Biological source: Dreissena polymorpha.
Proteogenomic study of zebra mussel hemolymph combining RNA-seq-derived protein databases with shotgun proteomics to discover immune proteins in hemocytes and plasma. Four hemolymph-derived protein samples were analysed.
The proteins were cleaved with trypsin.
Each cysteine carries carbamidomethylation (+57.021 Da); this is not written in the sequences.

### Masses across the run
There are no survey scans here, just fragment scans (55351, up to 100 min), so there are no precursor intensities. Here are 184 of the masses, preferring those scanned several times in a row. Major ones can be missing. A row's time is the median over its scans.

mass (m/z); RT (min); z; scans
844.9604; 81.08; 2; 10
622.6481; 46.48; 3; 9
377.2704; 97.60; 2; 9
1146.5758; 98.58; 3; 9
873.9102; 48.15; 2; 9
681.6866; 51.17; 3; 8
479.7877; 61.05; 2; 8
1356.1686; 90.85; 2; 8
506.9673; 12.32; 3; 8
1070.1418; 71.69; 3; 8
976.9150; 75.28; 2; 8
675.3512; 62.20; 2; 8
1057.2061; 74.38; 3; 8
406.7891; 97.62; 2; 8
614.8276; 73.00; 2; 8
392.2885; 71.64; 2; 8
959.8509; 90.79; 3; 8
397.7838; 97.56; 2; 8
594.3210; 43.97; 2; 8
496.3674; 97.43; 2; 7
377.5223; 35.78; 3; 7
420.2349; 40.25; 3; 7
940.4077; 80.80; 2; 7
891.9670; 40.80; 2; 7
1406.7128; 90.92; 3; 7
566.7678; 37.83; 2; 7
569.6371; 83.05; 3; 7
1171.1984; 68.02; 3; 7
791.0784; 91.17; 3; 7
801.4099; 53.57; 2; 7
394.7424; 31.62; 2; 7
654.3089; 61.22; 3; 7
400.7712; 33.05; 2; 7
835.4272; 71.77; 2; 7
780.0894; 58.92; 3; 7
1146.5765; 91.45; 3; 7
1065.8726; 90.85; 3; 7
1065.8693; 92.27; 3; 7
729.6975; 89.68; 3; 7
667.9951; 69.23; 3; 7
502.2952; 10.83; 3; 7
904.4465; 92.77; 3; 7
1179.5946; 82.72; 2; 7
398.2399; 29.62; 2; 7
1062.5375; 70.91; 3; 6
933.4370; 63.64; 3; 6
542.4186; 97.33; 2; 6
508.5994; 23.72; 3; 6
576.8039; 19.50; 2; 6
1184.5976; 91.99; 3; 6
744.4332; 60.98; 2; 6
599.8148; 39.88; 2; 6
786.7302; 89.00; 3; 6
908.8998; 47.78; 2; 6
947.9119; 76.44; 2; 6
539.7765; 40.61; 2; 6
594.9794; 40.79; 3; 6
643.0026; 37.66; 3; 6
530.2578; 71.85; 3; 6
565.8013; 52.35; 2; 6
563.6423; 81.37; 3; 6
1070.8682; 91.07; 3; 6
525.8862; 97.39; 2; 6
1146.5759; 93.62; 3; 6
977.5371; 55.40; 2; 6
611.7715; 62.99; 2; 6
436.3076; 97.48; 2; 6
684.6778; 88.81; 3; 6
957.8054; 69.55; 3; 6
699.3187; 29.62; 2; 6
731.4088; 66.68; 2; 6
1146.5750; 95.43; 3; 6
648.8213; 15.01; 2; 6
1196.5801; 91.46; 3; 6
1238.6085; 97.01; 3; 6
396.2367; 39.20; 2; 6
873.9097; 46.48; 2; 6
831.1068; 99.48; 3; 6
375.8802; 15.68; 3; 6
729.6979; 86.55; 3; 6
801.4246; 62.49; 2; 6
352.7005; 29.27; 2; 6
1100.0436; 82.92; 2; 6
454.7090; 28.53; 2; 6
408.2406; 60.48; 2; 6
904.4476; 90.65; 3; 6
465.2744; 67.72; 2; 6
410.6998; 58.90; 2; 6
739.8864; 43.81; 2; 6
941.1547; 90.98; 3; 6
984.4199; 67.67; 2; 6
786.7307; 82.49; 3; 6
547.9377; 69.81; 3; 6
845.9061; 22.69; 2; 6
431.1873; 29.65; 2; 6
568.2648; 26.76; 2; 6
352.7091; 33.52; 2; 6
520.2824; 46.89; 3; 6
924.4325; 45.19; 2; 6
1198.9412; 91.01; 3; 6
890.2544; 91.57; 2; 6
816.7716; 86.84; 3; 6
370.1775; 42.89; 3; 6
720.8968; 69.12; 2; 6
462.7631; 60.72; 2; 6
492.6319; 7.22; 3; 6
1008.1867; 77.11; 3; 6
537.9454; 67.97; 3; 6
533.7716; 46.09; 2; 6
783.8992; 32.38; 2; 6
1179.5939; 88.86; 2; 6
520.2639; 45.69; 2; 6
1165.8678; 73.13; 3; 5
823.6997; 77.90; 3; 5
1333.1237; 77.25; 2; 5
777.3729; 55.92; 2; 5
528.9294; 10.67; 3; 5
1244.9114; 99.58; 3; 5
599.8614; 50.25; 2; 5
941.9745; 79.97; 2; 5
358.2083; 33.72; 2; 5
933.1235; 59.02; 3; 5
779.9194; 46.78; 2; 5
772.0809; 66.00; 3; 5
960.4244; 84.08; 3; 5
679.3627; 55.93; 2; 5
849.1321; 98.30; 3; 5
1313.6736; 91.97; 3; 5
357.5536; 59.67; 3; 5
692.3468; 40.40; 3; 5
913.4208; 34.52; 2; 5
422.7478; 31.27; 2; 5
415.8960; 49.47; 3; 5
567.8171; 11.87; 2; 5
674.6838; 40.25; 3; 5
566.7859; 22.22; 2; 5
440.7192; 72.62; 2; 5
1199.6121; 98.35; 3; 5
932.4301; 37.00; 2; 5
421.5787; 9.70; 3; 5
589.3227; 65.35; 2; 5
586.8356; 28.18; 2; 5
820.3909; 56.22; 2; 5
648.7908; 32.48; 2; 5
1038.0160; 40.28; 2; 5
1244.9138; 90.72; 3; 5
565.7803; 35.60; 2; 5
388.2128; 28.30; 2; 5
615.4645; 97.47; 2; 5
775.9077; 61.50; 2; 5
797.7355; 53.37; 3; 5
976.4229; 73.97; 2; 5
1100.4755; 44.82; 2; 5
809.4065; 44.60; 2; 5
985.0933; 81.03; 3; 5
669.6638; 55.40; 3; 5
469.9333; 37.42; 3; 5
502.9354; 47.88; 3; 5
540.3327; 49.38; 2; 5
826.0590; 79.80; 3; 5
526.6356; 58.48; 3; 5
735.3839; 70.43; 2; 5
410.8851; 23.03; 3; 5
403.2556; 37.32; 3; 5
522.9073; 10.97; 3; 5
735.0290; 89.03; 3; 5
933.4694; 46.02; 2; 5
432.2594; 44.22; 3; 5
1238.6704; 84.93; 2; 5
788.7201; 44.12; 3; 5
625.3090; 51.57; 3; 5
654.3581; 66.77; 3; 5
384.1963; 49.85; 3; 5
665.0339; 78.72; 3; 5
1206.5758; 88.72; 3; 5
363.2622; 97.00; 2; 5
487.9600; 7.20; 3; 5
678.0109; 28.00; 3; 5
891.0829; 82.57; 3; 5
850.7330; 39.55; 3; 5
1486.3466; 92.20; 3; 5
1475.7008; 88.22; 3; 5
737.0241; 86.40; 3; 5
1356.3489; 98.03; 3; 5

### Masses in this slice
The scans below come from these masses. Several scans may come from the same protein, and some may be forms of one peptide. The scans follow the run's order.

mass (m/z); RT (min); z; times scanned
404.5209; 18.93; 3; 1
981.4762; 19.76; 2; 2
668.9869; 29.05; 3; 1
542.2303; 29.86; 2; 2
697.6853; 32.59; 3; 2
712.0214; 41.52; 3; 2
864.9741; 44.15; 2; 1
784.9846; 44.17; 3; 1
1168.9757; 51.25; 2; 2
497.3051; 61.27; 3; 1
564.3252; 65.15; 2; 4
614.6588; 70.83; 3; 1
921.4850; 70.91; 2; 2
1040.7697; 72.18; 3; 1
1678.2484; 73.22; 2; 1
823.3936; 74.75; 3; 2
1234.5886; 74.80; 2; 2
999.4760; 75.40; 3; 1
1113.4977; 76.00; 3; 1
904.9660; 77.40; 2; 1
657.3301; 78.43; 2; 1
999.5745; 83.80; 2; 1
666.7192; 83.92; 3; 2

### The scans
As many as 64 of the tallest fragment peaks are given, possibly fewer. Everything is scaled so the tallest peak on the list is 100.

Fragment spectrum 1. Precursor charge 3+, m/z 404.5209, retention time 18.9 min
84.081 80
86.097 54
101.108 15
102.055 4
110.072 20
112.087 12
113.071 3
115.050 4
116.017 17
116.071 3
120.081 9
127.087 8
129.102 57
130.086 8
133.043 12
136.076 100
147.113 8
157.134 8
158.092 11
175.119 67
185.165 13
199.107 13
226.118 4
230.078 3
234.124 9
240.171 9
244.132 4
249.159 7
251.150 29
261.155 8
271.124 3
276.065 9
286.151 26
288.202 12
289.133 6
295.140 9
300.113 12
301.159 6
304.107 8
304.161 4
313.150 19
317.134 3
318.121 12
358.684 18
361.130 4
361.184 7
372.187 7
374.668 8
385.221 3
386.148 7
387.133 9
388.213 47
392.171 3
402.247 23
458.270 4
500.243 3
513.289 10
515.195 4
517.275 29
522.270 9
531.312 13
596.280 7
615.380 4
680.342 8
Assigned peaks:
m/z 175.119: y1
m/z 288.202: y2
m/z 402.247: y3
m/z 517.275: y4
m/z 680.342: y5
m/z 244.132: b2
m/z 372.187: b3
m/z 158.092: y1-NH3
m/z 385.221: y3-NH3
m/z 500.243: y4-NH3
m/z 226.118: b2-H2O
m/z 515.195: b4-NH3
m/z 101.108: a1
m/z 84.081: imm(K-NH3)
m/z 86.097: imm(L/I)
m/z 112.087: imm(R-NH3)
m/z 133.043: imm(C(cam))
m/z 136.076: imm(Y)
Best candidate: KDQCYDNIR
P(correct): 99%
Protein: Coronin (DPMN_178952, A0A9D4EDQ1)

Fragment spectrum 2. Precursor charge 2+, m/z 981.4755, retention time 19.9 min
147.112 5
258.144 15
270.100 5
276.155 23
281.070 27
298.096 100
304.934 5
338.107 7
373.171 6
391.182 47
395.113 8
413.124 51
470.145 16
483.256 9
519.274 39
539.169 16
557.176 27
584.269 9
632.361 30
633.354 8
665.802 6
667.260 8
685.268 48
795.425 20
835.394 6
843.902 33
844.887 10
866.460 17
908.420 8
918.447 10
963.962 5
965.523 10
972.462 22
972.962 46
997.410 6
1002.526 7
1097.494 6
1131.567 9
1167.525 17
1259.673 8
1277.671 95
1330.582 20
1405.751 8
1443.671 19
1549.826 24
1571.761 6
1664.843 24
Assigned peaks:
m/z 147.112: y1
m/z 276.155: y2
m/z 391.182: y3
m/z 519.274: y4
m/z 632.361: y5
m/z 795.425: y6
m/z 866.460: y7
m/z 965.523: y8
m/z 1277.671: y11
m/z 1405.751: y12
m/z 1549.826: y14
m/z 1664.843: y15
m/z 298.096: b2
m/z 413.124: b3
m/z 470.145: b4
m/z 557.176: b5
m/z 685.268: b6
m/z 997.410: b9
m/z 1167.525: b11
m/z 584.269: b11^2
m/z 1330.582: b12
m/z 665.802: b12^2
m/z 1443.671: b13
m/z 1571.761: b14
m/z 843.902: b15^2
m/z 908.420: b16^2
m/z 258.144: y2-H2O
m/z 373.171: y3-H2O
m/z 1259.673: y11-H2O
m/z 395.113: b3-H2O
m/z 539.169: b5-H2O
m/z 667.260: b6-H2O
m/z 835.394: b15-NH3^2
m/z 270.100: a2
m/z 972.462: prec-H2O^2
m/z 972.962: prec-NH3^2
m/z 483.256: PSQVA internal
Best candidate: CHDGSKPSQVAYLKDEK
P(correct): 99%
Protein: Coronin (DPMN_178952, A0A9D4EDQ1)

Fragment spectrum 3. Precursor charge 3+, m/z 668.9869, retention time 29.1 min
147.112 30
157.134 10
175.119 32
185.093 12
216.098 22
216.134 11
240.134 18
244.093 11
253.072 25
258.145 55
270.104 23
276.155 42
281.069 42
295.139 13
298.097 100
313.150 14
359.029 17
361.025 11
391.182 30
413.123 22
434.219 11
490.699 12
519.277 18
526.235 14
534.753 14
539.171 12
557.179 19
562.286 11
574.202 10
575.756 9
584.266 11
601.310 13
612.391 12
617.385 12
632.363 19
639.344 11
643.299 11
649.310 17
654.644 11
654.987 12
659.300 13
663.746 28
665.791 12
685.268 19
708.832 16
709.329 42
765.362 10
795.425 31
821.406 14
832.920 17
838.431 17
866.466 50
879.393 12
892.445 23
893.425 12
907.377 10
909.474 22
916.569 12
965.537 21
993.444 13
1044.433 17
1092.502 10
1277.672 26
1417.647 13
Relative to scan 2, the neutral mass is about 43.00 Da heavier. Recurring here: that scan's y2, y3, y4, y5, y6, y7, y8 and y11.
Assigned peaks:
m/z 147.112: y1
m/z 276.155: y2
m/z 391.182: y3
m/z 519.277: y4
m/z 632.363: y5
m/z 795.425: y6
m/z 866.466: y7
m/z 965.537: y8
m/z 1277.672: y11
m/z 639.344: y11^2
m/z 298.097: b2
m/z 413.123: b3
m/z 557.179: b5
m/z 258.145: y2-H2O
m/z 539.171: b5-H2O
m/z 270.104: a2
m/z 185.093: PS internal
m/z 216.098: SQ internal
m/z 295.139: PSQ-H2O internal
m/z 313.150: PSQ internal
Best candidate: CHDGSK(+43.01)PSQVAYLKDEK
P(correct): 85%
Protein: Coronin (DPMN_178952, A0A9D4EDQ1)

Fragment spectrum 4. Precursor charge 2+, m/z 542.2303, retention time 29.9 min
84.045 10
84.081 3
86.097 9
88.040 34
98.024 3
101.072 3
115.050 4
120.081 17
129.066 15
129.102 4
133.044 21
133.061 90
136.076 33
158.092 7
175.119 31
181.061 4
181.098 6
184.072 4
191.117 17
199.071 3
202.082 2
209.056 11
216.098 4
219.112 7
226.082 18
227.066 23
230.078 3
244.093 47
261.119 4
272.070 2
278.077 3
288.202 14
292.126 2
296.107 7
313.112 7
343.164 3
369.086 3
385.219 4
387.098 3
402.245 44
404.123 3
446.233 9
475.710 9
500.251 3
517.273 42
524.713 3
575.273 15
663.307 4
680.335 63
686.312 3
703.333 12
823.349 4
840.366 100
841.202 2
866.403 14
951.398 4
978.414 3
Relative to scan 1, this peptide measures about 128.09 Da lighter. The peaks in common include scan 1's y1, y2, y3, y4 and y5. Moved by the same mass: that scan's b3 to 244.093 (b2 here).
Assigned peaks:
m/z 175.119: y1
m/z 288.202: y2
m/z 402.245: y3
m/z 517.273: y4
m/z 680.335: y5
m/z 840.366: y6
m/z 244.093: b2
m/z 404.123: b3
m/z 158.092: y1-NH3
m/z 385.219: y3-NH3
m/z 663.307: y5-NH3
m/z 951.398: y7-NH3
m/z 475.710: y7-H2O^2
m/z 226.082: b2-H2O
m/z 227.066: b2-NH3
m/z 387.098: b3-NH3
m/z 88.040: a1
m/z 216.098: a2
m/z 202.082: DN-CO internal
m/z 230.078: DN internal
m/z 343.164: DNI internal
m/z 84.045: imm(Q-NH3)
m/z 86.097: imm(L/I)
m/z 101.072: imm(Q)
m/z 133.044: imm(C(cam))
m/z 136.076: imm(Y)
Best candidate: DQCYDNIR
P(correct): 99%
Protein: Coronin (DPMN_178952, A0A9D4EDQ1)
Probable co-eluting peptide: AFYQESPSR, 2+, precursor 542.76. Ions: b2 219.112, y4 446.233, y5 575.273, y6 703.333, y7 866.403

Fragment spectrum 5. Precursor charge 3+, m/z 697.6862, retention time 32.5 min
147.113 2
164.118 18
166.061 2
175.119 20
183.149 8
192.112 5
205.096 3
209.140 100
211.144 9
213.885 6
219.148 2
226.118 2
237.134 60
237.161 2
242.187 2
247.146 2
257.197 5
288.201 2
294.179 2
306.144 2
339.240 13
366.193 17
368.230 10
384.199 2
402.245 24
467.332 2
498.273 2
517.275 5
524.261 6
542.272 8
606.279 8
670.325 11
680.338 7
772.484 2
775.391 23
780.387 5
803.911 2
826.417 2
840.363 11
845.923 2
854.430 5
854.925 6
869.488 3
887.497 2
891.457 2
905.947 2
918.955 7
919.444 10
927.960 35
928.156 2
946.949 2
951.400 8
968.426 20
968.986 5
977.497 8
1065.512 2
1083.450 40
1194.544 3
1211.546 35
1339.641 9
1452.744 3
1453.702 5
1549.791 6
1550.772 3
Relative to scan 1, the neutral mass is about 879.50 Da heavier. Shared peaks include scan 1's y1, y2, y3, y4 and y5.
Assigned peaks:
m/z 175.119: y1
m/z 288.201: y2
m/z 402.245: y3
m/z 517.275: y4
m/z 680.338: y5
m/z 840.363: y6
m/z 968.426: y7
m/z 1083.450: y8
m/z 1211.546: y9
m/z 606.279: y9^2
m/z 1339.641: y10
m/z 670.325: y10^2
m/z 1452.744: y11
m/z 1549.791: y12
m/z 775.391: y12^2
m/z 854.430: y14^2
m/z 927.960: y15^2
m/z 977.497: y16^2
m/z 237.134: b2
m/z 384.199: b3
m/z 542.272: b5
m/z 951.400: y7-NH3
m/z 845.923: y14-NH3^2
m/z 918.955: y15-H2O^2
m/z 919.444: y15-NH3^2
m/z 968.986: y16-NH3^2
m/z 366.193: b3-H2O
m/z 524.261: b5-H2O
m/z 209.140: a2
m/z 183.149: PL-CO internal
m/z 205.096: FG internal
m/z 211.144: PL internal
m/z 219.148: VF-CO internal
m/z 242.187: LK internal
m/z 247.146: VF internal
m/z 257.197: KK internal
m/z 306.144: FGT internal
m/z 339.240: PLK internal
m/z 467.332: PLKK internal
m/z 854.925: y14^2 13C
Best candidate: HVFGTPLKKDQCYDNIR
P(correct): 99%
Protein: Coronin (DPMN_178952, A0A9D4EDQ1)

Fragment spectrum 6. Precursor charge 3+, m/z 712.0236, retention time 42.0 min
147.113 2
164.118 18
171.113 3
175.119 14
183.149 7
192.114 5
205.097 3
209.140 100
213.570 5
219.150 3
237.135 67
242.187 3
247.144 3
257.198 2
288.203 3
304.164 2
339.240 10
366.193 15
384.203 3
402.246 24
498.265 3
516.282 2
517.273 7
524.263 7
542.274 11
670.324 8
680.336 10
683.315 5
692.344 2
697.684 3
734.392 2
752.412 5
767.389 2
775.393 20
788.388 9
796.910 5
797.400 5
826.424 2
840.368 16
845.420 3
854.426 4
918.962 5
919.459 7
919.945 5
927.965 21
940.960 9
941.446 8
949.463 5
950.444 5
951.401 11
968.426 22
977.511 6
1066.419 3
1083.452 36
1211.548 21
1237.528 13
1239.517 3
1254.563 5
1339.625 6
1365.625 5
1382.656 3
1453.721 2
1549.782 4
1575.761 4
Compared with scan 5, the neutral mass is about 43.01 Da heavier. The peaks in common include that scan's y1, y2, y3, y4, y5, y6, y7 and y8. Shifted by that mass, divided by the ion's charge: that scan's y9 to 1254.563, y10 to 1382.656, y15^2 to 949.463.
Assigned peaks:
m/z 175.119: y1
m/z 288.203: y2
m/z 402.246: y3
m/z 517.273: y4
m/z 680.336: y5
m/z 840.368: y6
m/z 968.426: y7
m/z 1083.452: y8
m/z 1254.563: y9
m/z 1382.656: y10
m/z 949.463: y15^2
m/z 237.135: b2
m/z 384.203: b3
m/z 542.274: b5
m/z 752.412: b7
m/z 951.401: y7-NH3
m/z 1066.419: y8-NH3
m/z 1237.528: y9-NH3
m/z 1365.625: y10-NH3
m/z 683.315: y10-NH3^2
m/z 1575.761: y12-NH3
m/z 788.388: y12-NH3^2
m/z 940.960: y15-NH3^2
m/z 366.193: b3-H2O
m/z 524.263: b5-H2O
m/z 734.392: b7-H2O
m/z 209.140: a2
m/z 205.097: FG internal
m/z 219.150: VF-CO internal
m/z 242.187: LK internal
m/z 247.144: VF internal
m/z 304.164: VFG internal
m/z 339.240: PLK internal
Best candidate: HVFGTPLKK(+43.01)DQCYDNIR
P(correct): 50%
Runners-up: HVFGTPLK(+43.01)KDQCYDNIR (confidence 35%)
The fragments leave the site open.
Protein: Coronin (DPMN_178952, A0A9D4EDQ1)

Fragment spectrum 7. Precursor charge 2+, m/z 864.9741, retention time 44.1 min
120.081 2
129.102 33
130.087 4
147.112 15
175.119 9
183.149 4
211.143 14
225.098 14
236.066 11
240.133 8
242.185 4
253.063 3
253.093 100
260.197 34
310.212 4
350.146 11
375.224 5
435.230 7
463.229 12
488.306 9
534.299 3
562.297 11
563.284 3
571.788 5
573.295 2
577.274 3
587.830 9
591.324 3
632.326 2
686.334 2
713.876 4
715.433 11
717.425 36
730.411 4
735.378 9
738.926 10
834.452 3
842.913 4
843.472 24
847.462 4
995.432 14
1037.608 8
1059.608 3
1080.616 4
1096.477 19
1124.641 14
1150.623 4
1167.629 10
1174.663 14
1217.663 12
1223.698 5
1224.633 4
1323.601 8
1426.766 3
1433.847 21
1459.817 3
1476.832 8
Assigned peaks:
m/z 147.112: y1
m/z 260.197: y2
m/z 375.224: y3
m/z 488.306: y4
m/z 715.433: y7
m/z 1080.616: y10
m/z 738.926: y14^2
m/z 253.093: b2
m/z 350.146: b3
m/z 463.229: b4
m/z 562.297: b5
m/z 571.788: b11^2
m/z 735.378: b14^2
m/z 129.102: y1-H2O
m/z 130.087: y1-NH3
m/z 242.185: y2-H2O
m/z 1150.623: y11-NH3
m/z 1459.817: y14-NH3
m/z 730.411: y14-NH3^2
m/z 225.098: a2
m/z 534.299: a5
m/z 183.149: PL-CO internal
m/z 211.143: PL internal
m/z 310.212: PLV internal
m/z 591.324: PLVSGH internal
Best candidate: DHPLVSGHK(+43.01)GAVLDIK
P(correct): 75%
Protein: Coronin (DPMN_178952, A0A9D4EDQ1), if the peptide is right

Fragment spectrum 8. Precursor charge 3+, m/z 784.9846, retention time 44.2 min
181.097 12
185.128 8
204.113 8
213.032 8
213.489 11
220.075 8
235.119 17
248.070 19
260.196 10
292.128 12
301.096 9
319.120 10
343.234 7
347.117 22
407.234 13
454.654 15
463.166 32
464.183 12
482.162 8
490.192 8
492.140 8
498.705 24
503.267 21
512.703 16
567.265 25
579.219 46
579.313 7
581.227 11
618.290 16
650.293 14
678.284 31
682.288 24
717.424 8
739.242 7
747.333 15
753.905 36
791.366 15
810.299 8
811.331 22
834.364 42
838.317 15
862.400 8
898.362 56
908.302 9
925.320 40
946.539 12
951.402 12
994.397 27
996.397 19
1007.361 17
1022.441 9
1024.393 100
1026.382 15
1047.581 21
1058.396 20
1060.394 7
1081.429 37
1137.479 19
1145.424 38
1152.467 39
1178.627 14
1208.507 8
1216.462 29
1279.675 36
Assigned peaks:
m/z 260.196: y2
m/z 407.234: y3
m/z 567.265: y4
m/z 682.288: y5
m/z 811.331: y6
m/z 898.362: y7
m/z 1058.396: y8
m/z 1145.424: y9
m/z 1216.462: y10
m/z 347.117: b2
m/z 581.227: b4
m/z 810.299: b6
m/z 925.320: b7
m/z 463.166: b7^2
m/z 1024.393: b8
m/z 512.703: b8^2
m/z 1137.479: b9
m/z 1208.507: b10
m/z 343.234: y3-CH4SO
m/z 503.267: y4-CH4SO
m/z 618.290: y5-CH4SO
m/z 747.333: y6-CH4SO
m/z 834.364: y7-CH4SO
m/z 994.397: y8-CH4SO
m/z 1081.429: y9-CH4SO
m/z 1152.467: y10-CH4SO
m/z 908.302: b7-NH3
m/z 454.654: b7-NH3^2
m/z 1007.361: b8-NH3
m/z 319.120: a2
m/z 996.397: a8
m/z 185.128: IA internal
m/z 220.075: SC-CO internal
m/z 235.119: PH internal
m/z 248.070: SC internal
m/z 482.162: HNDD internal
m/z 492.140: CSED internal
m/z 579.219: PHNDD internal
m/z 678.284: PHNDDV internal
Best candidate: WCPHNDDVIASCSEDCM(+15.99)IK
P(correct): 99%
Protein: Coronin (DPMN_178952, A0A9D4EDQ1)

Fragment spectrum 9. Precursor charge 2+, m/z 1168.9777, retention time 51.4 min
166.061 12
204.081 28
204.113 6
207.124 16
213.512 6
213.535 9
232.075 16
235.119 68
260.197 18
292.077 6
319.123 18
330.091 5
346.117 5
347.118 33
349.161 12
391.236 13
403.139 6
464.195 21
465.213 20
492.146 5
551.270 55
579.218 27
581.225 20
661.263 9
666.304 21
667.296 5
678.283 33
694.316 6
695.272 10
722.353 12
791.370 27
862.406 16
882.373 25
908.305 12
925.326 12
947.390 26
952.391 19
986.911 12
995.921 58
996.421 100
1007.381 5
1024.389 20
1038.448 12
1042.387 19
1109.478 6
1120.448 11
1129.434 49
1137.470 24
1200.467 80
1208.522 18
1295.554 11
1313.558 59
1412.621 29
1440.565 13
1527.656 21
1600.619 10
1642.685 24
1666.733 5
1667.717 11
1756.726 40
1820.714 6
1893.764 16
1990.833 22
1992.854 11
Relative to scan 8, this peptide measures about 15.99 Da lighter. The peaks in common include that scan's b2, b4, b7, b8, b9, b10 and y2. Shifted by that mass: scan 8's y3 to 391.236, y4 to 551.270, y5 to 666.304, y7 to 882.373, y8 to 1042.387.
Assigned peaks:
m/z 260.197: y2
m/z 391.236: y3
m/z 551.270: y4
m/z 666.304: y5
m/z 882.373: y7
m/z 1042.387: y8
m/z 1129.434: y9
m/z 1200.467: y10
m/z 1313.558: y11
m/z 1412.621: y12
m/z 1527.656: y13
m/z 1642.685: y14
m/z 1756.726: y15
m/z 1893.764: y16
m/z 947.390: y16^2
m/z 1990.833: y17
m/z 995.921: y17^2
m/z 347.118: b2
m/z 581.225: b4
m/z 695.272: b5
m/z 925.326: b7
m/z 1024.389: b8
m/z 1137.470: b9
m/z 1208.522: b10
m/z 1295.554: b11
m/z 986.911: y17-H2O^2
m/z 908.305: b7-NH3
m/z 1007.381: b8-NH3
m/z 1120.448: b9-NH3
m/z 319.123: a2
m/z 1109.478: a9
m/z 207.124: PH-CO internal
m/z 235.119: PH internal
m/z 292.077: CM internal
m/z 349.161: PHN internal
m/z 579.218: PHNDD internal
m/z 678.283: PHNDDV internal
m/z 996.421: y17^2 13C
Best candidate: WCPHNDDVIASCSEDCMIK
P(correct): 99%
Protein: Coronin (DPMN_178952, A0A9D4EDQ1)

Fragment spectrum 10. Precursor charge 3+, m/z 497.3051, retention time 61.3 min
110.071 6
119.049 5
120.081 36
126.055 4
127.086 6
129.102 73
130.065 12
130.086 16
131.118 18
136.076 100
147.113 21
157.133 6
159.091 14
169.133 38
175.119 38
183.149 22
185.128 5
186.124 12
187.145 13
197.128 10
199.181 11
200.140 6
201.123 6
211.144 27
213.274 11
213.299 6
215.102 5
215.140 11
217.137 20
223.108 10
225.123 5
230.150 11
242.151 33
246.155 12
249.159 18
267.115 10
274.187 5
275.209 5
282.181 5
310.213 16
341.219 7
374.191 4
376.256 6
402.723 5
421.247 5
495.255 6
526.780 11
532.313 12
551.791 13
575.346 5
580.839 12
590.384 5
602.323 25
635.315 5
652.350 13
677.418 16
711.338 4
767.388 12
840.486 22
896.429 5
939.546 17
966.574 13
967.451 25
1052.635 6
Assigned peaks:
m/z 147.113: y1
m/z 275.209: y2
m/z 376.256: y3
m/z 590.384: y5
m/z 677.418: y6
m/z 840.486: y7
m/z 939.546: y8
m/z 1052.635: y9
m/z 575.346: y10^2
m/z 242.151: b2
m/z 341.219: b3
m/z 129.102: y1-H2O
m/z 130.086: y1-NH3
m/z 225.123: b2-NH3
m/z 421.247: b4-NH3
m/z 310.213: VPL internal
m/z 136.076: imm(Y)
Best candidate: LQVPLVYSTLTKK
P(correct): 99%
Protein: Peptidase C14 caspase domain-containing protein (DPMN_182361, A0A9D4I2I5)

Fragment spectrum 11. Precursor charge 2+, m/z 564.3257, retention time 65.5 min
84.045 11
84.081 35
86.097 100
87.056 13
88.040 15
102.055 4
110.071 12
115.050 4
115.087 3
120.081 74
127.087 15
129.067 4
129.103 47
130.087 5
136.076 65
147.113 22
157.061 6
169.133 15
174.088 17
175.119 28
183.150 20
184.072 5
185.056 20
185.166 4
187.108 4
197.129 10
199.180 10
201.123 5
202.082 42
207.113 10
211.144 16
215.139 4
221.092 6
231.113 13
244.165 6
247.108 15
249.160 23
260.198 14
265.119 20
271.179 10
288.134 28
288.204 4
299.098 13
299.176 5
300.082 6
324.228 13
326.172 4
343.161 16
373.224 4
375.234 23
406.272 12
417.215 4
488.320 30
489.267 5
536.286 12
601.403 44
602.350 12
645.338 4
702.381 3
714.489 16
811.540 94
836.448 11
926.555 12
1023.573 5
Assigned peaks:
m/z 175.119: y1
m/z 288.204: y2
m/z 375.234: y3
m/z 488.320: y4
m/z 601.403: y5
m/z 714.489: y6
m/z 811.540: y7
m/z 406.272: y7^2
m/z 926.555: y8
m/z 202.082: b2
m/z 271.179: y2-NH3
m/z 184.072: b2-H2O
m/z 185.056: b2-NH3
m/z 299.098: b3-H2O
m/z 300.082: b3-NH3
m/z 87.056: a1
m/z 174.088: a2
m/z 183.150: PI-CO internal
m/z 201.123: IS internal
m/z 211.144: PI internal
m/z 324.228: PIL internal
m/z 326.172: DPI internal
m/z 86.097: imm(L/I)
m/z 88.040: imm(D)
Best candidate: NSDPILISLR
P(correct): 99%
Protein: Coronin (DPMN_178952, A0A9D4EDQ1)

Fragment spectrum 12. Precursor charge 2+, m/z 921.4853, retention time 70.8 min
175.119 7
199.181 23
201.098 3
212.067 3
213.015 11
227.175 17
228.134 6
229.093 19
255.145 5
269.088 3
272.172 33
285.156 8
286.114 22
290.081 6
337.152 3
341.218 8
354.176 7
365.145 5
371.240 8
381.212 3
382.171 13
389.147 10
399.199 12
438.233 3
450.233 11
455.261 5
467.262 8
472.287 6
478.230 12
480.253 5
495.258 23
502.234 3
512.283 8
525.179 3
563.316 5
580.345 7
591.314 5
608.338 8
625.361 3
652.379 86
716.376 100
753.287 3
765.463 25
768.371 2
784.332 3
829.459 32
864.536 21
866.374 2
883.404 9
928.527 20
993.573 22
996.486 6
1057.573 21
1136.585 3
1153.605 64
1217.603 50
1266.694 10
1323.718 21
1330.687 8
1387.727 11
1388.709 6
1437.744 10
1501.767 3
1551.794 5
Assigned peaks:
m/z 175.119: y1
m/z 272.172: y2
m/z 371.240: y3
m/z 472.287: y4
m/z 716.376: y6
m/z 829.459: y7
m/z 928.527: y8
m/z 1057.573: y9
m/z 1217.603: y10
m/z 1330.687: y11
m/z 227.175: b2
m/z 341.218: b3
m/z 455.261: b4
m/z 512.283: b5
m/z 625.361: b6
m/z 255.145: y2-NH3
m/z 652.379: y6-CH4SO
m/z 765.463: y7-CH4SO
m/z 864.536: y8-CH4SO
m/z 993.573: y9-CH4SO
m/z 1153.605: y10-CH4SO
m/z 1266.694: y11-CH4SO
m/z 1437.744: y13-CH4SO
m/z 1551.794: y14-CH4SO
m/z 438.233: b4-NH3
m/z 495.258: b5-NH3
m/z 608.338: b6-NH3
m/z 768.371: b7-NH3
m/z 996.486: b9-NH3
m/z 199.181: a2
m/z 201.098: NN-CO internal
m/z 228.134: LN internal
m/z 229.093: NN internal
m/z 285.156: NGL internal
m/z 286.114: NNG internal
m/z 290.081: CE internal
m/z 389.147: CEV internal
m/z 399.199: LNNG internal
m/z 502.234: LCEV internal
Best candidate: LLNNGLCEVIPM(+15.99)TVPR
P(correct): 99%
Protein: Coronin (DPMN_178952, A0A9D4EDQ1)

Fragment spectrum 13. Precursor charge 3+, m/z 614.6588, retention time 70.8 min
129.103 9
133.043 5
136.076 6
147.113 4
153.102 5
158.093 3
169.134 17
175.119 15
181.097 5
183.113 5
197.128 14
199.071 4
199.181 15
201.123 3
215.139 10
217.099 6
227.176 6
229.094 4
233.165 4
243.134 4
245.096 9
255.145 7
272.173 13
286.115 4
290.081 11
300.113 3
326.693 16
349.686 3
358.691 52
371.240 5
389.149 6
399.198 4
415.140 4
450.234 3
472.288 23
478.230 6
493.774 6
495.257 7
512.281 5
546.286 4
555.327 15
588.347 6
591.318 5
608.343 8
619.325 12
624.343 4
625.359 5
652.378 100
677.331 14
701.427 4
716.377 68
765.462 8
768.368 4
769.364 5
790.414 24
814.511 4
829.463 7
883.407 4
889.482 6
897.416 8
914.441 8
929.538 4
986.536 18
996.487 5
Same neutral mass as scan 12, in a different charge state and at about the same time. The peaks in common include that scan's b2, b5, y1, y2, y3, y4, y6 and y7.
Assigned peaks:
m/z 175.119: y1
m/z 272.173: y2
m/z 371.240: y3
m/z 472.288: y4
m/z 619.325: y5
m/z 716.377: y6
m/z 358.691: y6^2
m/z 829.463: y7
m/z 227.176: b2
m/z 512.281: b5
m/z 914.441: b8
m/z 158.093: y1-NH3
m/z 255.145: y2-NH3
m/z 555.327: y5-CH4SO
m/z 652.378: y6-CH4SO
m/z 326.693: y6-CH4SO^2
m/z 349.686: y6-H2O^2
m/z 765.462: y7-CH4SO
m/z 495.257: b5-NH3
m/z 608.343: b6-NH3
m/z 768.368: b7-NH3
m/z 897.416: b8-NH3
m/z 996.487: b9-NH3
m/z 199.181: a2
m/z 169.134: VP-CO internal
m/z 183.113: TV-H2O internal
m/z 197.128: VP internal
m/z 201.123: TV internal
m/z 217.099: PM(+15.99)-CO internal
m/z 229.094: NN internal
m/z 245.096: PM(+15.99) internal
m/z 286.115: NNG internal
m/z 290.081: CE internal
m/z 389.149: CEV internal
m/z 399.198: LNNG internal
m/z 133.043: imm(C(cam))
Best candidate: LLNNGLCEVIPM(+15.99)TVPR
P(correct): 99%
Protein: Coronin (DPMN_178952, A0A9D4EDQ1)

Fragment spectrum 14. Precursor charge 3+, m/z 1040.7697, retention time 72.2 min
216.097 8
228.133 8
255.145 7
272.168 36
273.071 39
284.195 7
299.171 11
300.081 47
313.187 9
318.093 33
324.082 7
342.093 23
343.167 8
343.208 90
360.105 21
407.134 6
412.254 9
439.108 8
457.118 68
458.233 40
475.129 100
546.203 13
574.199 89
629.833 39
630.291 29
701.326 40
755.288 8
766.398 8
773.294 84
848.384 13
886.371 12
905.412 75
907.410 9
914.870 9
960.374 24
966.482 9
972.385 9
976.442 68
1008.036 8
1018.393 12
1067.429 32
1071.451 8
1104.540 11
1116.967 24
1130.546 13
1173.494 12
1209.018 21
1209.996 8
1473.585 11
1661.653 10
Assigned peaks:
m/z 272.168: y2
m/z 343.208: y3
m/z 458.233: y4
m/z 630.291: y6
m/z 701.326: y7
m/z 848.384: y8
m/z 905.412: y9
m/z 976.442: y10
m/z 1104.540: y11
m/z 255.145: y2-NH3
m/z 284.195: ALV internal
m/z 300.081: DDS-H2O internal
m/z 318.093: DDS internal
Best candidate: M(+15.99)CDDSDVAALVVDN(+0.98)GSGMCKAGFAGDDAPR as its M+2 isotope
P(correct): 85%
Protein: Uncharacterized protein (DPMN_085239, A0A9D3YGI0)

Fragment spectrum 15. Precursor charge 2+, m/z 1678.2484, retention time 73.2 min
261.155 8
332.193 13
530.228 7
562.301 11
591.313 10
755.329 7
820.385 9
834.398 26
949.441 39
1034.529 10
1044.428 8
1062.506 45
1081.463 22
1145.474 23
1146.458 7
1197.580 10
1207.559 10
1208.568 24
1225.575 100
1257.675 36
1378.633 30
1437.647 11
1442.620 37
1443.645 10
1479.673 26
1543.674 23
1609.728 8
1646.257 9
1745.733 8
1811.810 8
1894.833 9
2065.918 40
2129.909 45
Assigned peaks:
m/z 261.155: y3
m/z 332.193: y4
m/z 755.329: y7
m/z 1044.428: y9
m/z 1145.474: y10
m/z 1442.620: y13
m/z 1543.674: y14
m/z 1745.733: y16
m/z 2129.909: y20
m/z 591.313: b5
m/z 834.398: b7
m/z 949.441: b8
m/z 1062.506: b9
m/z 1225.575: b10
m/z 1437.647: b12
m/z 1609.728: b14
m/z 1811.810: b16
m/z 562.301: y6-CH4SO
m/z 820.385: y8-CH4SO
m/z 1081.463: y10-CH4SO
m/z 1378.633: y13-CH4SO
m/z 1479.673: y14-CH4SO
m/z 1207.559: b10-H2O
m/z 1894.833: b17-H2O
m/z 1197.580: a10
m/z 1208.568: b10-H2O 13C
Best candidate: KSDLFQDDLYPDTASDTPSLTCEEFM(+15.99)AGGK as its M+1 isotope
P(correct): 90%
Protein: Coronin (DPMN_178952, A0A9D4EDQ1)

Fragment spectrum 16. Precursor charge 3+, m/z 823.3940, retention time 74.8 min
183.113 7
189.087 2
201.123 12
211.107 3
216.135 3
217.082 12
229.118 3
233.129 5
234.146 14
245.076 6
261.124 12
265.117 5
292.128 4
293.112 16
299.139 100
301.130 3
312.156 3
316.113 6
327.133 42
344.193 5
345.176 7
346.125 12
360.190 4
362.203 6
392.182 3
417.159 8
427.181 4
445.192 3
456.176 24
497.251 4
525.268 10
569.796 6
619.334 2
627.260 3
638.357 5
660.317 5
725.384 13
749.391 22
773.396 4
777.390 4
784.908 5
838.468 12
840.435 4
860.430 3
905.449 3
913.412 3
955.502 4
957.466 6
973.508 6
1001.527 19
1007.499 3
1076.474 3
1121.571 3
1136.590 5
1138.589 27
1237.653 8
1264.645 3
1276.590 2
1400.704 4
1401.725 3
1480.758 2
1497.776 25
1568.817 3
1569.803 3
Assigned peaks:
m/z 234.146: y2
m/z 362.203: y3
m/z 525.268: y4
m/z 638.357: y5
m/z 725.384: y6
m/z 838.468: y7
m/z 1001.527: y8
m/z 1138.589: y9
m/z 569.796: y9^2
m/z 1237.653: y10
m/z 619.334: y10^2
m/z 1400.704: y11
m/z 1497.776: y12
m/z 749.391: y12^2
m/z 1568.817: y13
m/z 784.908: y13^2
m/z 957.466: y16^2
m/z 327.133: b2
m/z 456.176: b3
m/z 216.135: y2-H2O
m/z 344.193: y3-H2O
m/z 345.176: y3-NH3
m/z 1121.571: y9-NH3
m/z 1480.758: y12-NH3
m/z 840.435: y14-H2O^2
m/z 299.139: a2
m/z 183.113: VT-H2O internal
m/z 189.087: TD-CO internal
m/z 201.123: VT internal
m/z 211.107: EV-H2O internal
m/z 217.082: TD internal
m/z 229.118: EV internal
m/z 233.129: PY-CO internal
m/z 245.076: DE internal
m/z 261.124: PY internal
m/z 265.117: YE-CO internal
m/z 292.128: YQ internal
m/z 293.112: YE internal
m/z 301.130: HY internal
m/z 316.113: DEA internal
m/z 346.125: TDE internal
m/z 360.190: PYV internal
m/z 392.182: YEV internal
m/z 417.159: TDEA internal
m/z 445.192: EVTD internal
m/z 497.251: PYVH internal
m/z 660.317: PYVHY internal
m/z 773.396: PYVHYL internal
Best candidate: YYEVTDEAPYVHYLSLYQSK
P(correct): 99%
Protein: Coronin (DPMN_178952, A0A9D4EDQ1)

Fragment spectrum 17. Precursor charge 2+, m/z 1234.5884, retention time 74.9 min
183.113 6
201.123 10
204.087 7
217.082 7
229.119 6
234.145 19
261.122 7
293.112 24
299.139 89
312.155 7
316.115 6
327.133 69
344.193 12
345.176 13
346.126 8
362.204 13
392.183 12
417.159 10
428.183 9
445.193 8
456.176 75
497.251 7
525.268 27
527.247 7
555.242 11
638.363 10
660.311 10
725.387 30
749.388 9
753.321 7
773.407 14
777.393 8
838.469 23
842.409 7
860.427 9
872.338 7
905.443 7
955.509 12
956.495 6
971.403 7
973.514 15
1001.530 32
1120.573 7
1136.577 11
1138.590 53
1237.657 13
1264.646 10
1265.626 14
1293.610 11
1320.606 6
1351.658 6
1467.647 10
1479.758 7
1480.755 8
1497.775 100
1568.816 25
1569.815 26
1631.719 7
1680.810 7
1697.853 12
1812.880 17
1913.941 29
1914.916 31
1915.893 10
Same neutral mass as scan 16, in a different charge state and at about the same time. Recurring here: that scan's y6, y7, y8, y9, y10, y12, y12^2 and y13.
Assigned peaks:
m/z 234.145: y2
m/z 362.204: y3
m/z 525.268: y4
m/z 725.387: y6
m/z 838.469: y7
m/z 1001.530: y8
m/z 1138.590: y9
m/z 1237.657: y10
m/z 1497.775: y12
m/z 749.388: y12^2
m/z 1568.816: y13
m/z 1697.853: y14
m/z 1812.880: y15
m/z 1913.941: y16
m/z 327.133: b2
m/z 456.176: b3
m/z 555.242: b4
m/z 971.403: b8
m/z 1467.647: b12
m/z 344.193: y3-H2O
m/z 345.176: y3-NH3
m/z 1120.573: y9-H2O
m/z 1479.758: y12-H2O
m/z 1480.755: y12-NH3
m/z 1680.810: y14-NH3
m/z 299.139: a2
m/z 428.183: a3
m/z 527.247: a4
m/z 183.113: VT-H2O internal
m/z 201.123: VT internal
m/z 217.082: TD internal
m/z 229.119: EV internal
m/z 261.122: PY internal
m/z 293.112: YE internal
m/z 316.115: DEA internal
m/z 346.126: TDE internal
m/z 392.183: YEV internal
m/z 417.159: TDEA internal
m/z 445.193: EVTD internal
m/z 497.251: PYVH internal
m/z 660.311: PYVHY internal
m/z 1569.815: y13 13C
Best candidate: YYEVTDEAPYVHYLSLYQSK
P(correct): 99%
Protein: Coronin (DPMN_178952, A0A9D4EDQ1)

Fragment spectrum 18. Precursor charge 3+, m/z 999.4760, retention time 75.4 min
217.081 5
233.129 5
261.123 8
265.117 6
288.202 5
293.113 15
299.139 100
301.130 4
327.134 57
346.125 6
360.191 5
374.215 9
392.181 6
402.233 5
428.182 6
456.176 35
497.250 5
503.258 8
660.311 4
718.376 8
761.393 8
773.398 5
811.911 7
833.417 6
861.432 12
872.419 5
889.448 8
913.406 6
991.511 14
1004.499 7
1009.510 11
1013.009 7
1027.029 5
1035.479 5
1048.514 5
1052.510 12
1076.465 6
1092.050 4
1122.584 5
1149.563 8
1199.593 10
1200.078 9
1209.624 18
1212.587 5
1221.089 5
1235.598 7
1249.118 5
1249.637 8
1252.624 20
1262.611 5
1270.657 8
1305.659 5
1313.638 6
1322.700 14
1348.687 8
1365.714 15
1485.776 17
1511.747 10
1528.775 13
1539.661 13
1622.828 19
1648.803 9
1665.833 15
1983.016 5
Assigned peaks:
m/z 374.215: y3
m/z 503.258: y4
m/z 718.376: y6
m/z 1009.510: y8
m/z 1122.584: y9
m/z 1209.624: y10
m/z 1322.700: y11
m/z 1485.776: y12
m/z 1622.828: y13
m/z 811.911: y13^2
m/z 991.511: y16^2
m/z 1027.029: y17^2
m/z 1199.593: y20^2
m/z 1249.118: y21^2
m/z 327.134: b2
m/z 1305.659: y11-NH3
m/z 299.139: a2
m/z 217.081: TD internal
m/z 233.129: PY-CO internal
m/z 261.123: PY internal
m/z 301.130: HY internal
m/z 346.125: TDE internal
m/z 360.191: PYV internal
m/z 497.250: PYVH internal
m/z 660.311: PYVHY internal
m/z 773.398: PYVHYL internal
Best candidate: YYE(+43.99)VTDEAPYVHYLSLYQSKEAQR
P(correct): 45%
Runners-up: YYEVTDE(+43.99)APYVHYLSLYQSKEAQR (confidence 40%)
The fragments leave the site open.
Protein: Coronin (DPMN_178952, A0A9D4EDQ1), if the peptide is right

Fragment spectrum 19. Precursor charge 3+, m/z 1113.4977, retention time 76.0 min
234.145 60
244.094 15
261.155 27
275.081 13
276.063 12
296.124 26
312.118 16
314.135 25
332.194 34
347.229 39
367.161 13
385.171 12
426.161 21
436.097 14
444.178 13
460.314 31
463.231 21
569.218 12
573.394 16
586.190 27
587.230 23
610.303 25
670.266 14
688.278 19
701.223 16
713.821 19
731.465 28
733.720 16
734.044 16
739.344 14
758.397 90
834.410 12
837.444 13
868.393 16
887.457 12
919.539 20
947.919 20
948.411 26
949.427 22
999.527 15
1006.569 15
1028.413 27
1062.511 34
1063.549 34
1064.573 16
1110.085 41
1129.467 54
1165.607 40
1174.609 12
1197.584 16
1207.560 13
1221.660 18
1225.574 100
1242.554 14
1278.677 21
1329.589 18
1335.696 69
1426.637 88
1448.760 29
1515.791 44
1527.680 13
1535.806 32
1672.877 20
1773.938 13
Assigned peaks:
m/z 261.155: y3
m/z 332.194: y4
m/z 463.231: y5
m/z 610.303: y6
m/z 739.344: y7
m/z 868.393: y8
m/z 1028.413: y9
m/z 1129.467: y10
m/z 1242.554: y11
m/z 1329.589: y12
m/z 1426.637: y13
m/z 713.821: y13^2
m/z 1527.680: y14
m/z 834.410: b7
m/z 949.427: b8
m/z 1062.511: b9
m/z 1225.574: b10
m/z 314.135: b3-NH3
m/z 1207.560: b10-H2O
m/z 947.919: b17-H2O^2
m/z 948.411: b17-NH3^2
m/z 1197.584: a10
m/z 385.171: PDTA internal
m/z 587.230: PDTASD internal
Best candidate: KSDLFQDDLYPDTASDTPSLTCEEFMAGGK
P(correct): 99%
Protein: Coronin (DPMN_178952, A0A9D4EDQ1)
Probable co-eluting peptide: EAENCDCLQGFQLTHSLGGGTGSGMGTLLISK, 3+, precursor 1113.52. Ions: y2 234.145, y3 347.229, y4 460.314, y5 573.394, y7 731.465, y14 1278.677, y15 1335.696, y17 1535.806, y18 1672.877

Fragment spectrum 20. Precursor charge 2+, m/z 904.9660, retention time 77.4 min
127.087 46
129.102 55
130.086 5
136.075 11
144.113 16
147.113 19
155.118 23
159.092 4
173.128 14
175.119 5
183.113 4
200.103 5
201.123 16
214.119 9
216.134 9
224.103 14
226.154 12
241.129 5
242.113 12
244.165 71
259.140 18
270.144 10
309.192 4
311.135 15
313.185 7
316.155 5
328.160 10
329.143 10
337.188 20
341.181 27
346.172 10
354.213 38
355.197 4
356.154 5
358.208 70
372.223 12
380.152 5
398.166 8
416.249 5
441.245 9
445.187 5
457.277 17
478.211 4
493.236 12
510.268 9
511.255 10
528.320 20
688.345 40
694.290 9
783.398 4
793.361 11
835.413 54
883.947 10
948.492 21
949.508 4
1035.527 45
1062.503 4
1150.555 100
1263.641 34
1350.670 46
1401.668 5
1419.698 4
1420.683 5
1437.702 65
Assigned peaks:
m/z 147.113: y1
m/z 244.165: y2
m/z 358.208: y3
m/z 457.277: y4
m/z 688.345: y6
m/z 835.413: y7
m/z 948.492: y8
m/z 1035.527: y9
m/z 1150.555: y10
m/z 1263.641: y11
m/z 1350.670: y12
m/z 1437.702: y13
m/z 201.123: b2
m/z 372.223: b3
m/z 129.102: y1-H2O
m/z 130.086: y1-NH3
m/z 226.154: y2-H2O
m/z 341.181: y3-NH3
m/z 1419.698: y13-H2O
m/z 1420.683: y13-NH3
m/z 183.113: b2-H2O
m/z 354.213: b3-H2O
m/z 355.197: b3-NH3
m/z 441.245: b4-H2O
m/z 173.128: a2
m/z 214.119: VN internal
m/z 241.129: SK(+43.01)-H2O internal
m/z 259.140: SK(+43.01) internal
m/z 328.160: SK(+43.01)S-H2O internal
m/z 346.172: SK(+43.01)S internal
m/z 445.187: CAVN internal
m/z 478.211: FCAV internal
Best candidate: ISK(+43.01)SSIDSLFCAVNPK
P(correct): 90%
Protein: Coronin (DPMN_178952, A0A9D4EDQ1)

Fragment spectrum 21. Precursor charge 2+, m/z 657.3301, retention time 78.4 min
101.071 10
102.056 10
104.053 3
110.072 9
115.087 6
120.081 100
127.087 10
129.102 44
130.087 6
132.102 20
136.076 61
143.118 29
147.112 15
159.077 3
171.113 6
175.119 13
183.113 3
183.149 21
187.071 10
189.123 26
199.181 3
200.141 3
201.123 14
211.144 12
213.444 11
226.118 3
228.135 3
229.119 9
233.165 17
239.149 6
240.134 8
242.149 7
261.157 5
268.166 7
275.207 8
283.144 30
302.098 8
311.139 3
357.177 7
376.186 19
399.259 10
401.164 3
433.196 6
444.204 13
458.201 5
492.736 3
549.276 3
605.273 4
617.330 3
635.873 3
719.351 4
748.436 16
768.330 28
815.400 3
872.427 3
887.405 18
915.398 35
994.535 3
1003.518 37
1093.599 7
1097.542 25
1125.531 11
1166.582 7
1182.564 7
Assigned peaks:
m/z 132.102: y1
m/z 189.123: y2
m/z 399.259: y4
m/z 1003.518: y9
m/z 1166.582: y10
m/z 311.139: b2
m/z 768.330: b6
m/z 915.398: b7
m/z 458.201: b7^2
m/z 1125.531: b9
m/z 1182.564: b10
m/z 171.113: y2-H2O
m/z 283.144: a2
m/z 887.405: a7
m/z 1097.542: a9
m/z 159.077: GE-CO internal
m/z 183.149: PL-CO internal
m/z 187.071: GE internal
m/z 211.144: PL internal
m/z 268.166: PLG internal
m/z 102.056: imm(E)
m/z 120.081: imm(F)
m/z 136.076: imm(Y)
Best candidate: FYGERDFPLGL
P(correct): 99%
Protein: Peptidase C14 caspase domain-containing protein (DPMN_182361, A0A9D4I2I5)

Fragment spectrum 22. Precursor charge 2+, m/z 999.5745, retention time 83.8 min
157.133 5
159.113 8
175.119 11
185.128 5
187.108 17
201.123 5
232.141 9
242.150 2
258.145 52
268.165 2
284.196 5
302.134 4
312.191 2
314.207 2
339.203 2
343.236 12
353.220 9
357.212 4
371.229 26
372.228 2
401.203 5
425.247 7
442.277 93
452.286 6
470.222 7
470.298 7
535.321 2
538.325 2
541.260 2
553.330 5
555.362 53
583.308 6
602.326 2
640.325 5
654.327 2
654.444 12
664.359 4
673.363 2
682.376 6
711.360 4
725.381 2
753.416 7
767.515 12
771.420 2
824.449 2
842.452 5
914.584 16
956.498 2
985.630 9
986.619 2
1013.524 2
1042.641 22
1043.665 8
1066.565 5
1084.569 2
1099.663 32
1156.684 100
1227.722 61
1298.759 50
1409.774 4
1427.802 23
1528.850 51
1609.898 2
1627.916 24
Assigned peaks:
m/z 175.119: y1
m/z 232.141: y2
m/z 442.277: y4
m/z 555.362: y5
m/z 767.515: y7
m/z 914.584: y8
m/z 1042.641: y10
m/z 1099.663: y11
m/z 1156.684: y12
m/z 1227.722: y13
m/z 1298.759: y14
m/z 1427.802: y15
m/z 1528.850: y16
m/z 1627.916: y17
m/z 187.108: b2
m/z 258.145: b3
m/z 371.229: b4
m/z 470.298: b5
m/z 771.420: b8
m/z 956.498: b11
m/z 1013.524: b12
m/z 1084.569: b13
m/z 425.247: y4-NH3
m/z 1609.898: y17-H2O
m/z 353.220: b4-H2O
m/z 452.286: b5-H2O
m/z 553.330: b6-H2O
m/z 682.376: b7-H2O
m/z 753.416: b8-H2O
m/z 824.449: b9-H2O
m/z 159.113: a2
m/z 343.236: a4
m/z 157.133: AI-CO internal
m/z 185.128: AI internal
m/z 201.123: VT internal
m/z 268.165: PLG internal
m/z 284.196: VAI internal
m/z 302.134: TEA internal
m/z 314.207: IVT internal
m/z 401.203: VTEA internal
Best candidate: SVAIVTEAAGGGAFLVLPLGR
P(correct): 99%
Protein: Coronin (DPMN_178952, A0A9D4EDQ1)

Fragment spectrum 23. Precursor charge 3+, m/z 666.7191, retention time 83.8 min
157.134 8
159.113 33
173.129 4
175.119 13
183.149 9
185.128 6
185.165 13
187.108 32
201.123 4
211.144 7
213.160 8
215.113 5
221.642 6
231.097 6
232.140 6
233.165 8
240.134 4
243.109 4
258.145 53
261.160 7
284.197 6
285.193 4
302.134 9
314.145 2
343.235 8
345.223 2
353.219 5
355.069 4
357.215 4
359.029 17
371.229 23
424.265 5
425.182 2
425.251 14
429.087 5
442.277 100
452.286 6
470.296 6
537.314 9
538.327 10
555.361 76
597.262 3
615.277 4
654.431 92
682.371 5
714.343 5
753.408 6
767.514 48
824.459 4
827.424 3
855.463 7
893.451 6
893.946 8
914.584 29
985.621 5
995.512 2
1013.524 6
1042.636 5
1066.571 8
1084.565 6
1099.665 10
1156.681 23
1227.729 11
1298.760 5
The same neutral mass as scan 22, at another charge and at about the same time. Shared peaks include scan 22's y5, y7, y8, y10, y11, y12, y13 and y14.
Assigned peaks:
m/z 175.119: y1
m/z 232.140: y2
m/z 345.223: y3
m/z 442.277: y4
m/z 221.642: y4^2
m/z 555.361: y5
m/z 654.431: y6
m/z 767.514: y7
m/z 914.584: y8
m/z 985.621: y9
m/z 1042.636: y10
m/z 1099.665: y11
m/z 1156.681: y12
m/z 1227.729: y13
m/z 1298.760: y14
m/z 187.108: b2
m/z 258.145: b3
m/z 371.229: b4
m/z 470.296: b5
m/z 1013.524: b12
m/z 1084.565: b13
m/z 215.113: y2-NH3
m/z 424.265: y4-H2O
m/z 425.251: y4-NH3
m/z 240.134: b3-H2O
m/z 353.219: b4-H2O
m/z 452.286: b5-H2O
m/z 682.371: b7-H2O
m/z 753.408: b8-H2O
m/z 824.459: b9-H2O
m/z 995.512: b12-H2O
m/z 159.113: a2
m/z 343.235: a4
m/z 157.134: AI-CO internal
m/z 173.129: VT-CO internal
m/z 183.149: LP-CO internal
m/z 185.128: AI internal
m/z 185.165: IV-CO internal
m/z 201.123: VT internal
m/z 211.144: LP internal
m/z 213.160: IV internal
m/z 231.097: TE internal
m/z 233.165: FL-CO internal
m/z 243.109: AGGG internal
m/z 261.160: FL internal
m/z 284.197: VAI internal
m/z 302.134: TEA internal
Best candidate: SVAIVTEAAGGGAFLVLPLGR
P(correct): 99%
Protein: Coronin (DPMN_178952, A0A9D4EDQ1)

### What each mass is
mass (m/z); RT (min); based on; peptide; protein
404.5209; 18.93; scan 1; KDQCYDNIR; Coronin (A0A9D4EDQ1)
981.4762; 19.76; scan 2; CHDGSKPSQVAYLKDEK; Coronin (A0A9D4EDQ1)
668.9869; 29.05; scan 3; CHDGSK(+43.01)PSQVAYLKDEK; Coronin (A0A9D4EDQ1)
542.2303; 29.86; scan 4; DQCYDNIR; Coronin (A0A9D4EDQ1)
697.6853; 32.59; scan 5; HVFGTPLKKDQCYDNIR; Coronin (A0A9D4EDQ1)
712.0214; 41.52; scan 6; HVFGTPLKK(+43.01)DQCYDNIR (site uncertain); Coronin (A0A9D4EDQ1)
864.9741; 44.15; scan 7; DHPLVSGHK(+43.01)GAVLDIK (uncertain); Coronin (A0A9D4EDQ1), if the peptide is right
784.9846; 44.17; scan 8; WCPHNDDVIASCSEDCM(+15.99)IK; Coronin (A0A9D4EDQ1)
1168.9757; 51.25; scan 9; WCPHNDDVIASCSEDCMIK; Coronin (A0A9D4EDQ1)
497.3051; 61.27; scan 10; LQVPLVYSTLTKK; Peptidase C14 caspase domain-containing protein (A0A9D4I2I5)
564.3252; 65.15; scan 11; NSDPILISLR; Coronin (A0A9D4EDQ1)
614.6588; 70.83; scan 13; LLNNGLCEVIPM(+15.99)TVPR; Coronin (A0A9D4EDQ1)
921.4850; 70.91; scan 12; LLNNGLCEVIPM(+15.99)TVPR; Coronin (A0A9D4EDQ1)
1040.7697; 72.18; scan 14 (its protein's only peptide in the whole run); M(+15.99)CDDSDVAALVVDN(+0.98)GSGMCKAGFAGDDAPR as its M+2 isotope; Uncharacterized protein (A0A9D3YGI0) (rests on one peptide)
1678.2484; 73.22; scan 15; KSDLFQDDLYPDTASDTPSLTCEEFM(+15.99)AGGK as its M+1 isotope; Coronin (A0A9D4EDQ1)
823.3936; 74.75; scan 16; YYEVTDEAPYVHYLSLYQSK; Coronin (A0A9D4EDQ1)
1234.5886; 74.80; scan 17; YYEVTDEAPYVHYLSLYQSK; Coronin (A0A9D4EDQ1)
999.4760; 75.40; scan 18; YYE(+43.99)VTDEAPYVHYLSLYQSKEAQR (only a guess); Coronin (A0A9D4EDQ1), if the peptide is right
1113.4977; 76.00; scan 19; KSDLFQDDLYPDTASDTPSLTCEEFMAGGK; Coronin (A0A9D4EDQ1)
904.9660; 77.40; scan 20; ISK(+43.01)SSIDSLFCAVNPK; Coronin (A0A9D4EDQ1)
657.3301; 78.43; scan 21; FYGERDFPLGL; Peptidase C14 caspase domain-containing protein (A0A9D4I2I5)
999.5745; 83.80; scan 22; SVAIVTEAAGGGAFLVLPLGR; Coronin (A0A9D4EDQ1)
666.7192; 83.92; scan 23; SVAIVTEAAGGGAFLVLPLGR; Coronin (A0A9D4EDQ1)

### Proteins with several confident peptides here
- Scans 1, 2, 3, 4, 5, 6, 8, 9, 11, 12, 13, 15, 16, 17, 19, 20, 22 and 23: 11 peptides of Coronin (DPMN_178952, A0A9D4EDQ1). These scans cover residues 12-65, 88-106, 214-230, 291-310 and 337-392 of its 561 residues. Scans 7 and 18 may belong here too.
- Scans 10 and 21: 2 peptides of Peptidase C14 caspase domain-containing protein (DPMN_182361, A0A9D4I2I5). These scans cover residues 294-306 and 309-319 of its 319 residues.